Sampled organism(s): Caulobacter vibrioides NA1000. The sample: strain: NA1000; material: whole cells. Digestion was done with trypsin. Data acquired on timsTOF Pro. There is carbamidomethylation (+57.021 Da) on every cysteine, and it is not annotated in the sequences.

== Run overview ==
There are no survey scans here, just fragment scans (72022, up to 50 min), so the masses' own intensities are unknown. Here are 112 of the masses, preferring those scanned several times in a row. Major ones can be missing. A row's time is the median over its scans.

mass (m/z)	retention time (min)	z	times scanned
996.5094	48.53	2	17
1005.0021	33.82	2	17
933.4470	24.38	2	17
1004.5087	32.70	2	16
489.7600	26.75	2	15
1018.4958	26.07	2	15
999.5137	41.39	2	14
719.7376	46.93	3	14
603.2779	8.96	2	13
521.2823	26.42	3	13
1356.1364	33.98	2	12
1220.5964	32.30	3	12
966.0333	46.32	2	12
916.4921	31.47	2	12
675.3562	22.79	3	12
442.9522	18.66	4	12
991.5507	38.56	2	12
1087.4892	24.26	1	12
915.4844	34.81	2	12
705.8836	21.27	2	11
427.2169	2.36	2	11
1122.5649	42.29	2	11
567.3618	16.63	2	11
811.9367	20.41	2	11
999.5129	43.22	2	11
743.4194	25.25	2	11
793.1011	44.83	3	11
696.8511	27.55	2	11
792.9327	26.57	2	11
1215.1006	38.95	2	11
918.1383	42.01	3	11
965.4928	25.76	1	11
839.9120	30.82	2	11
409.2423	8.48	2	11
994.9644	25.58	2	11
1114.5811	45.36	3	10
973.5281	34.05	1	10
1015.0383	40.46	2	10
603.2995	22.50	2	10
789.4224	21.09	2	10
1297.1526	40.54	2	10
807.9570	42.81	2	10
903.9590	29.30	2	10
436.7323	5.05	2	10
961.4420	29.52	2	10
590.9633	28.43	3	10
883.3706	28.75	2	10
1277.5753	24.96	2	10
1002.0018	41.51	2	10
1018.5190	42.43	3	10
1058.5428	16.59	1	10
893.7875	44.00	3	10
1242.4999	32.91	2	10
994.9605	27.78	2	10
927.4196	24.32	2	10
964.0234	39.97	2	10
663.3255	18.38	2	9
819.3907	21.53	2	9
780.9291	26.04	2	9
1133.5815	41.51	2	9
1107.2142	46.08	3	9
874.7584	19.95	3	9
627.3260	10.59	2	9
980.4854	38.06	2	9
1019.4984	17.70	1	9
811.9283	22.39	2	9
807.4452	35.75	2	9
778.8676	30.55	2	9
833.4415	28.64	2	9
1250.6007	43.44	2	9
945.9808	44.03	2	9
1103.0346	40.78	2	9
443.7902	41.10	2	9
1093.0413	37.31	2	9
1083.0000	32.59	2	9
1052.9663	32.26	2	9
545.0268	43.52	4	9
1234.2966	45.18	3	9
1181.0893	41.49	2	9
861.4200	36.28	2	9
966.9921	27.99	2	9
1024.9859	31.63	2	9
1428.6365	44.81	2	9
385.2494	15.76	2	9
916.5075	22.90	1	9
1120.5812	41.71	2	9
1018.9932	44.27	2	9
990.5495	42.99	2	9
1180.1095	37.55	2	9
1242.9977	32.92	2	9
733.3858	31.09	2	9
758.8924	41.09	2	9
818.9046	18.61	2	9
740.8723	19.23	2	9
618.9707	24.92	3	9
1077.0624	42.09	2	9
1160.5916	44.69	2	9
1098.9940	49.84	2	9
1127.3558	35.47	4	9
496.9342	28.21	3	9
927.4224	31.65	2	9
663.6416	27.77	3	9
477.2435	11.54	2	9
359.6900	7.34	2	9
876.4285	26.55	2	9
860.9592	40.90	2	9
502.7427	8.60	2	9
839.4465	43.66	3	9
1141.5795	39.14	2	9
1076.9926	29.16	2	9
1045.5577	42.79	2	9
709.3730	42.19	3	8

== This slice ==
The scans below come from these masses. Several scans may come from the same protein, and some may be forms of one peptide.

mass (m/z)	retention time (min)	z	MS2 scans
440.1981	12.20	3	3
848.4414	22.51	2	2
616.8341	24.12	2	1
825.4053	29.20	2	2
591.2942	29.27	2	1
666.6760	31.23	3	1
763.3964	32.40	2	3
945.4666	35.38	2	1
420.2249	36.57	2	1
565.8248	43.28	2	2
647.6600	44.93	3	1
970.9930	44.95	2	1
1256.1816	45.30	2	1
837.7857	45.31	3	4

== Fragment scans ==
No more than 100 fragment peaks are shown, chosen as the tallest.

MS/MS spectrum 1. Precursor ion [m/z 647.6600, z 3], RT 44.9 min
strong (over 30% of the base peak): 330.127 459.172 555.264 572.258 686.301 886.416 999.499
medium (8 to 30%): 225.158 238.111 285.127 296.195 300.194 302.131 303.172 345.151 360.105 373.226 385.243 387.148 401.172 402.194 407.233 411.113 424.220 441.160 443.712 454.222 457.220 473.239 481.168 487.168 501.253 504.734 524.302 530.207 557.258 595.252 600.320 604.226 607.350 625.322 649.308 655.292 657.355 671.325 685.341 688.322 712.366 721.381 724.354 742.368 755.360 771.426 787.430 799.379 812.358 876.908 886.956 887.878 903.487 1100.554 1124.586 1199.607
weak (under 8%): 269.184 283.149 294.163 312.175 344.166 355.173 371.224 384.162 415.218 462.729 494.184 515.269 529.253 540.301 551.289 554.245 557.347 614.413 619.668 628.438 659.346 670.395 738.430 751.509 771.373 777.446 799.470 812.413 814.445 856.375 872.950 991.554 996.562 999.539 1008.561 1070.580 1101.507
Best match: GIDDVEIVTLSIMGGEHR
Confidence: very high, 99%
Source protein: Glutathione S-transferase (CCNA_02170, A0A0H3CBC9)
Peak labels: 312.18: y2; 330.13: int. DDV; 401.17: b4; 443.71: y8^2; 459.17: int. DDVE; 555.26: y5; 600.32: y11^2; 686.30: y6; 712.37: y13-18^2; 721.38: y13^2; 724.35: b7-18; 742.37: b7; 799.38: y7; 886.42: y8; 999.50: y9; 1100.55: y10; 1124.59: b11-18; 1199.61: y11

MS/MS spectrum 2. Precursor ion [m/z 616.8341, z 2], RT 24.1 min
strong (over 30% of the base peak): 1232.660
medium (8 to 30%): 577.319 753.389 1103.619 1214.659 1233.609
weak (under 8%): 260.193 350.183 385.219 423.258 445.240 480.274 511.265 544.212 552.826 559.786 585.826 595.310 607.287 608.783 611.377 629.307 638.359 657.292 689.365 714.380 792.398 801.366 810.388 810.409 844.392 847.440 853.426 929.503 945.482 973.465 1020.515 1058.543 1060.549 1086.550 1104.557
Best match: no reliable match

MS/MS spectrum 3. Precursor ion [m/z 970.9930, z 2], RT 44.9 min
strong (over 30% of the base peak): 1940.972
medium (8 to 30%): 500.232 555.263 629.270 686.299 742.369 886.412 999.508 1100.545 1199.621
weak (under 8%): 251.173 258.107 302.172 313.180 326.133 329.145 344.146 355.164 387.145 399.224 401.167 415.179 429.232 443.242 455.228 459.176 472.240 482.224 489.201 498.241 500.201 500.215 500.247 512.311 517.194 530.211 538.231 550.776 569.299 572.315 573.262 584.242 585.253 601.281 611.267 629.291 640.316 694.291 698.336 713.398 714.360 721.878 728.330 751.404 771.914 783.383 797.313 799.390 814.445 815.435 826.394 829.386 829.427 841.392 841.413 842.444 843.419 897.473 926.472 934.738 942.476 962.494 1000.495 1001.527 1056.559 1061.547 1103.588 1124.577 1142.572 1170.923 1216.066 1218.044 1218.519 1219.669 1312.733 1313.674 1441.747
The same neutral mass as scan 1, in a different charge state and at about the same time. Shared peaks include that scan's b7, y5, y6, y7, y8, y9, y10 and y11.
Best match: GIDDVEIVTLSIMGGEHR
Confidence: very high, 99%
Source protein: Glutathione S-transferase (CCNA_02170, A0A0H3CBC9)
Peak labels: 302.17: int. TLS; 344.15: int. IDD; 401.17: b4; 472.24: a5; 482.22: b5-18; 498.24: y4; 500.23: b5; 500.25: y9^2; 538.23: y5-17; 550.78: y10^2; 555.26: y5; 601.28: a6; 611.27: b6-18; 629.27: b6; 686.30: y6; 714.36: a7; 742.37: b7; 799.39: y7; 886.41: y8; 942.48: b9; 962.49: precursor-17^2; 999.51: y9; 1100.55: y10; 1124.58: b11-18; 1142.57: b11; 1199.62: y11; 1441.75: y13; 1940.97: precursor

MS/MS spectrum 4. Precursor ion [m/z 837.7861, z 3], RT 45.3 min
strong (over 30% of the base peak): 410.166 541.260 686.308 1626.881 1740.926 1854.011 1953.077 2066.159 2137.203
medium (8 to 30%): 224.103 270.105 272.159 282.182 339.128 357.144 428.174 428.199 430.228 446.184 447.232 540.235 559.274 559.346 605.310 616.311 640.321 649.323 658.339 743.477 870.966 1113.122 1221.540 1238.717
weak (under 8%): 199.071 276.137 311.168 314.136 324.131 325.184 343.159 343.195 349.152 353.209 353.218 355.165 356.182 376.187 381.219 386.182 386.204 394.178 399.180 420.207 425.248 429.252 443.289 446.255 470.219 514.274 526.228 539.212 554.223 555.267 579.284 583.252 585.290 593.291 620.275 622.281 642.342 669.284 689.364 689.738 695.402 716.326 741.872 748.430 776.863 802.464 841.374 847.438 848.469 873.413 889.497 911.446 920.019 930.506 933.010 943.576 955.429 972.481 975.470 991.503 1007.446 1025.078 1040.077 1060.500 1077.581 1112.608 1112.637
Best match: ESASALVINPAGYGHTSIALLDALK
Confidence: very high, 99%
Source protein: 3-dehydroquinate dehydratase (aroQ, B8GWN2)
Peak labels: 199.07: b2-18; 270.11: b3-18; 272.16: int. SAL; 325.18: int. INP; 343.20: int. ASAL; 349.15: int. AGYG; 357.14: b4-18; 428.17: b5-18; 446.18: b5; 446.26: y4; 541.26: b6-18; 559.27: b6; 559.35: y5; 640.32: b7-18; 658.34: b7; 743.48: y7; 870.97: y17^2; 911.45: b19-18^2; 943.58: y9; 1025.08: y20-17^2; 1112.61: y22^2; 1238.72: y12; 1626.88: y16; 1740.93: y17; 1854.01: y18; 1953.08: y19; 2066.16: y20; 2137.20: y21

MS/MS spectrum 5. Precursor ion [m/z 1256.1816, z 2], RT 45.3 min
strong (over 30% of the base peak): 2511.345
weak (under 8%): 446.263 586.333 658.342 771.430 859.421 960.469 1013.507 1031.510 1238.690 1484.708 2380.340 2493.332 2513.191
Same neutral mass as scan 4, at another charge and at about the same time. Recurring here: scan 4's b7, y4 and y12.
Best match: ESASALVINPAGYGHTSIALLDALK
Confidence: low, 60%
Source protein: 3-dehydroquinate dehydratase (aroQ, B8GWN2), if the peptide is right
Peak labels: 446.26: y4; 658.34: b7; 771.43: b8; 1238.69: y12; 2511.35: precursor

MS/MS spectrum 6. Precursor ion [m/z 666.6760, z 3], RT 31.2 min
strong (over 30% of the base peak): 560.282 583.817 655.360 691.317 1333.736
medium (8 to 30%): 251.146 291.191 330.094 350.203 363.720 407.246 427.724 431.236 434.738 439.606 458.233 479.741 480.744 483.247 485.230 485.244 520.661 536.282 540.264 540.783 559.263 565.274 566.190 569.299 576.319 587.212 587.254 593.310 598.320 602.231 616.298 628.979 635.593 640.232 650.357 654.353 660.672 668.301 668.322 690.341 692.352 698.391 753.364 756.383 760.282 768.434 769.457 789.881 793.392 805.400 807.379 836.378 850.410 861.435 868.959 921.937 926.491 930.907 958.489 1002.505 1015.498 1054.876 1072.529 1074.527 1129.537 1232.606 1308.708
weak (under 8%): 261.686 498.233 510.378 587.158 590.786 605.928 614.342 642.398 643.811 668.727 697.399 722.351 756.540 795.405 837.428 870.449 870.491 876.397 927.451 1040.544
Best match: VRDNVIATGGGPGLMEAANR
Confidence: very high, 99%
Source protein: Cytokinin riboside 5'-monophosphate phosphoribohydrolase (CCNA_00853, A0A0H3C6P1)
Peak labels: 431.24: y4; 479.74: y9^2; 485.24: b4; 560.28: y5; 565.27: y12^2; 569.30: b12^2; 654.35: b14^2; 660.67: precursor-18^3; 691.32: y6; 697.40: b6; 768.43: b7; 805.40: y17-18^2; 861.44: y8; 926.49: b9; 958.49: y9; 1015.50: y10; 1040.54: b11; 1072.53: y11; 1129.54: y12

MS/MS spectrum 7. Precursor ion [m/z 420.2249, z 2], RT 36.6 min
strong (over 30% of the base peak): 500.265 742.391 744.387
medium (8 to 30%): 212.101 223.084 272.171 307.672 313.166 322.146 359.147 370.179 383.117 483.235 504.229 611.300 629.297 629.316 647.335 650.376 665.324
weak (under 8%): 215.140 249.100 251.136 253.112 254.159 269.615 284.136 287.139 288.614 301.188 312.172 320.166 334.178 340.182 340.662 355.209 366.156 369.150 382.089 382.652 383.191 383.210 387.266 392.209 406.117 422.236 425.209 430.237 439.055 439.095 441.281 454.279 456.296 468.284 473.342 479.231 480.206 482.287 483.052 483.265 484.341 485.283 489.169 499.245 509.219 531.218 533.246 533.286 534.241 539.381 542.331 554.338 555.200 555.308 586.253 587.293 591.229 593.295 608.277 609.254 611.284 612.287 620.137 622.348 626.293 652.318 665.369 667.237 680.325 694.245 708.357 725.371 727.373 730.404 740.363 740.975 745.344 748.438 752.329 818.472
Best match: PLEPMPR
Confidence: high, 95%
Source protein: D-cysteine desulfhydrase (CCNA_02112, A0A0H3CB47)
Peak labels: 254.16: y2-18; 272.17: y2; 340.18: b3; 483.24: y4-17; 500.27: y4; 611.30: y5-18; 612.29: y5-17; 629.32: y5; 647.34: b6-18; 665.32: b6; 725.37: y6-17; 742.39: y6

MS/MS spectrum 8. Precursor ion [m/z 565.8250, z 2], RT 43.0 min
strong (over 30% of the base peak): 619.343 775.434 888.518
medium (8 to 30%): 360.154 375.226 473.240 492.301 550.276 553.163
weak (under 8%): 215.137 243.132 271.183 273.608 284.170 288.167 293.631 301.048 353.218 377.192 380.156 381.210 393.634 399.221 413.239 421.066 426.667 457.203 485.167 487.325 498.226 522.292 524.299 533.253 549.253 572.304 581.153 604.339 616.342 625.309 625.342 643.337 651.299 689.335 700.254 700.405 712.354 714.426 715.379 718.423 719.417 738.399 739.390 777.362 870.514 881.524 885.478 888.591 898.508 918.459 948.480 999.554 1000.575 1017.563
Best match: LELGVPFDLK
Confidence: very high, 99%
Source protein: Glutathione S-transferase (CCNA_01602, A0A0H3C8D0)
Peak labels: 215.14: a2; 243.13: b2; 360.15: int. PFD; 375.23: y3; 399.22: int. ELGV; 413.24: b4; 473.24: int. PFDL; 522.29: y4; 619.34: y5; 700.41: y6-18; 775.43: y7; 870.51: y8-18; 888.52: y8; 999.55: y9-18; 1017.56: y9

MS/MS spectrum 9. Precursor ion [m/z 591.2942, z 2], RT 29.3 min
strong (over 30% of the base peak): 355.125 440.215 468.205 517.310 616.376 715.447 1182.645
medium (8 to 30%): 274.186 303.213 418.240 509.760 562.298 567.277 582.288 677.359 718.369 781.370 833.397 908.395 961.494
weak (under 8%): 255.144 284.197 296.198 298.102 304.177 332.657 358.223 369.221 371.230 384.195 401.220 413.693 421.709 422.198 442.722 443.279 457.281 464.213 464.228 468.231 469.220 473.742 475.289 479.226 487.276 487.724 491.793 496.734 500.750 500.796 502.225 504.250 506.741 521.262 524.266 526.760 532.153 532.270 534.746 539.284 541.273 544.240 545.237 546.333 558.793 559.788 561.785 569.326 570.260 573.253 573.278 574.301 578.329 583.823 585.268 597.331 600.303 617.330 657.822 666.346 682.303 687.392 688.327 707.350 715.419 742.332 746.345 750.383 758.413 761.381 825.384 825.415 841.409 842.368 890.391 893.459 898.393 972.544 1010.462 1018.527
Best match: YGKDTLDDVR
Confidence: very high, 99%
Source protein: 3-dehydroquinate dehydratase (aroQ, B8GWN2)
Peak labels: 274.19: y2; 464.21: b4; 500.75: y9-18^2; 509.76: y9^2; 582.29: precursor-18^2; 600.30: y5-17; 617.33: y5; 718.37: y6; 833.40: y7; 890.39: b8-18; 908.40: b8; 961.49: y8; 1018.53: y9

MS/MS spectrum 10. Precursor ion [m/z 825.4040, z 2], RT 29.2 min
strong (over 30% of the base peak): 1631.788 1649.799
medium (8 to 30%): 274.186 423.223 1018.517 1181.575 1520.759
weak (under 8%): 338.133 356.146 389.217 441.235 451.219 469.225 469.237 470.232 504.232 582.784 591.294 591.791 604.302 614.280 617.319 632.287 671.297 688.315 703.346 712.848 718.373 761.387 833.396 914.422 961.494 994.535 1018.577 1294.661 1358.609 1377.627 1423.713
Compared with scan 9, the neutral mass is about 468.22 Da heavier. The peaks in common include scan 9's y2, y5, y6, y7, y8 and y9.
Best match: EPEIYGKDTLDDVR
Confidence: very high, 99%
Source protein: 3-dehydroquinate dehydratase (aroQ, B8GWN2)
Peak labels: 274.19: y2; 338.13: b3-18; 356.15: b3; 389.22: y3; 441.24: a4; 451.22: b4-18; 469.23: b4; 504.23: y4; 582.78: y10-17^2; 591.29: y10^2; 591.79: y10^2+i; 614.28: b5-18; 617.32: y5; 632.29: b5; 671.30: b6-18; 703.35: y12-18^2; 718.37: y6; 833.40: y7; 914.42: b8-18; 961.49: y8; 1018.52: y9; 1181.58: y10; 1294.66: y11; 1358.61: b12-18; 1423.71: y12; 1520.76: y13; 1649.80: precursor

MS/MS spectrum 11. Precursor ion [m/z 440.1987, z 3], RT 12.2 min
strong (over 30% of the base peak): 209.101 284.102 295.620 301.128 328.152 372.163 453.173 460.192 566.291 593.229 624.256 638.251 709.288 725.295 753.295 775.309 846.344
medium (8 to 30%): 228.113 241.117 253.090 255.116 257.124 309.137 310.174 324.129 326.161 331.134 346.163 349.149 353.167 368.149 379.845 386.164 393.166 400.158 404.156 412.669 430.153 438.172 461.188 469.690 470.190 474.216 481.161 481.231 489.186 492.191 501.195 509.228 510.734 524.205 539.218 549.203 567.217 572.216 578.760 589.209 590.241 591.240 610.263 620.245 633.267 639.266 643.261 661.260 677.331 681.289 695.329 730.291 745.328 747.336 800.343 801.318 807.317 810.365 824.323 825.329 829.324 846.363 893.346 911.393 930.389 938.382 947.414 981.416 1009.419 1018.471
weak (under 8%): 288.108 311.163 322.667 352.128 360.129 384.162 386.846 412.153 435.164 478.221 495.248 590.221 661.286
Best match: YHAHDEANAYK
Confidence: very high, 99%
Source protein: Small ribosomal subunit protein uS17 (rpsQ, B8H4E3)
Peak labels: 255.12: b4^2; 257.12: int. ANA; 301.13: b2; 310.17: y2; 324.13: int. AHD; 346.16: int. HAH; 349.15: int. NAY; 368.15: b6-18^2; 372.16: b3; 386.16: int. EANA; 412.67: b7^2; 430.15: int. DEAN; 453.17: int. AHDE; 461.19: int. HAHD; 469.69: b8^2; 474.22: y8^2; 478.22: y4-17; 481.23: a4; 495.25: y4; 509.23: b4; 566.29: y5; 624.26: b5; 677.33: y6-18; 695.33: y6; 725.30: a6; 753.30: b6; 810.37: y7; 824.32: b7; 825.33: b7+i; 930.39: y8-17; 938.38: b8; 947.41: y8; 981.42: a9; 1009.42: b9; 1018.47: y9

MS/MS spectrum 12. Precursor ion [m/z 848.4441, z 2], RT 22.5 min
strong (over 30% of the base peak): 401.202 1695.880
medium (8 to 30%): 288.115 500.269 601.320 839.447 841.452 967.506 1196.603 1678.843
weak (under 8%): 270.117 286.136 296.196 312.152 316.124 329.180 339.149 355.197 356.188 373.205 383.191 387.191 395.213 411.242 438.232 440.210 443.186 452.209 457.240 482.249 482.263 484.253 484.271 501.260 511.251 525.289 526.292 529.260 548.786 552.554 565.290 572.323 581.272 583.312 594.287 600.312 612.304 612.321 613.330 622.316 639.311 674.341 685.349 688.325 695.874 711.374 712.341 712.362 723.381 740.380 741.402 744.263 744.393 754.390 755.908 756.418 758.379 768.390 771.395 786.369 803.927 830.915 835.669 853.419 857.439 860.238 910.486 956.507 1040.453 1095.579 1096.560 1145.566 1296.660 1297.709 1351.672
Best match: ADTLVTQGAVQSNHVR
Confidence: very high, 99%
Source protein: D-cysteine desulfhydrase (CCNA_02112, A0A0H3CB47)
Peak labels: 288.12: b3; 329.18: int. VTQ; 373.21: a4; 383.19: b4-18; 401.20: b4; 411.24: y3; 482.26: b5-18; 484.25: y9^2; 500.27: b5; 525.29: y4; 583.31: b6-18; 601.32: b6; 612.32: y5; 695.87: y13-18^2; 711.37: b7-18; 712.34: b7-17; 740.38: y6; 768.39: b8-18; 803.93: y15-18^2; 839.45: y7; 857.44: b9; 910.49: y8; 956.51: b10; 967.51: y9; 1095.58: y10; 1196.60: y11; 1695.88: precursor

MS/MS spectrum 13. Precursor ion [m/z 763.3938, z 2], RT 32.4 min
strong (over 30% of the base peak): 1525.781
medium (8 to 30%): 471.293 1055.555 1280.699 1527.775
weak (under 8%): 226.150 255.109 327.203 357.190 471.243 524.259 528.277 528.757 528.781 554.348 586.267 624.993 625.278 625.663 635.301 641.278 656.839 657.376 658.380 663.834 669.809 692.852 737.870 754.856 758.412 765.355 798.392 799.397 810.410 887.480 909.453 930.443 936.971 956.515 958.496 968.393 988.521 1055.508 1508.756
Best match: NMPKPATEWPNLK
Confidence: very high, 99%
Source protein: Glutathione S-transferase (CCNA_01602, A0A0H3C8D0)
Peak labels: 471.24: b4; 471.29: y4; 528.28: y9^2; 625.28: b11-17^2; 657.38: y5; 887.48: y7; 958.50: y8; 1055.51: b9; 1055.56: y9; 1280.70: y11; 1525.78: precursor

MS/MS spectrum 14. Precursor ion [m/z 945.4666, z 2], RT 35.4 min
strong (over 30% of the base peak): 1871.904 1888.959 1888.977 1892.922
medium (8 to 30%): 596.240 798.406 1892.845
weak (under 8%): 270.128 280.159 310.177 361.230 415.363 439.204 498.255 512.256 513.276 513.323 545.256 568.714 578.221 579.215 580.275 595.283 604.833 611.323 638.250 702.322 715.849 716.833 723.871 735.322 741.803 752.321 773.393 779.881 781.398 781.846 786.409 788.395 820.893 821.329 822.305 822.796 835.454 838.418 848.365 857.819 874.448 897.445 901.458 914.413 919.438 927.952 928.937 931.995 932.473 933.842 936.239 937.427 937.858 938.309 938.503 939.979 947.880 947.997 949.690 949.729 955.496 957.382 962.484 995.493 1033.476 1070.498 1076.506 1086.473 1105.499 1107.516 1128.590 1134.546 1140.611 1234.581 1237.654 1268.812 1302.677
Best match: QSNHEGVLIDWVHEAR
Confidence: high, 90%
Source protein: 3-dehydroquinate dehydratase (aroQ, B8GWN2)
Peak labels: 512.26: y4; 579.22: b5-17; 596.24: b5; 611.32: y5; 1076.51: b10-17; 1237.65: y10

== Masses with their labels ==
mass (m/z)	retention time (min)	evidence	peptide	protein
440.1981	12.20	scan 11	YHAHDEANAYK	rpsQ
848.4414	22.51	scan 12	ADTLVTQGAVQSNHVR	D-cysteine desulfhydrase (A0A0H3CB47)
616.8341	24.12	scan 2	unlabelled	-
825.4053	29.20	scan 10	EPEIYGKDTLDDVR	aroQ
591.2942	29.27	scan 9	YGKDTLDDVR	aroQ
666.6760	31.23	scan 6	VRDNVIATGGGPGLMEAANR	Cytokinin riboside 5'-monophosphate phosphoribohydrolase (A0A0H3C6P1)
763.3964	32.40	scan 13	NMPKPATEWPNLK	Glutathione S-transferase (A0A0H3C8D0)
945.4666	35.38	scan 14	QSNHEGVLIDWVHEAR	aroQ
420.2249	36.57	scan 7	PLEPMPR	D-cysteine desulfhydrase (A0A0H3CB47)
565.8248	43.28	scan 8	LELGVPFDLK	Glutathione S-transferase (A0A0H3C8D0)
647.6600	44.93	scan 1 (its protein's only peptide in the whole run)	GIDDVEIVTLSIMGGEHR	Glutathione S-transferase (A0A0H3CBC9) (rests on one peptide)
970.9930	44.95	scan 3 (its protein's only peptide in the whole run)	GIDDVEIVTLSIMGGEHR	Glutathione S-transferase (A0A0H3CBC9) (rests on one peptide)
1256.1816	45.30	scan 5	ESASALVINPAGYGHTSIALLDALK (uncertain)	aroQ, if the peptide is right
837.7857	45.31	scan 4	ESASALVINPAGYGHTSIALLDALK	aroQ

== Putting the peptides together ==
- Scans 4, 9, 10 and 14: 4 peptides of 3-dehydroquinate dehydratase (aroQ, B8GWN2). These scans cover residues 20-33 and 51-91 of its 146 residues. Scan 5 may belong here too.
- Scans 7 and 12: 2 peptides of D-cysteine desulfhydrase (CCNA_02112, A0A0H3CB47). These scans cover residues 17-23 and 64-79 of its 333 residues.
- Scans 8 and 13: 2 peptides of Glutathione S-transferase (CCNA_01602, A0A0H3C8D0). These scans cover residues 21-30 and 173-185 of its 212 residues.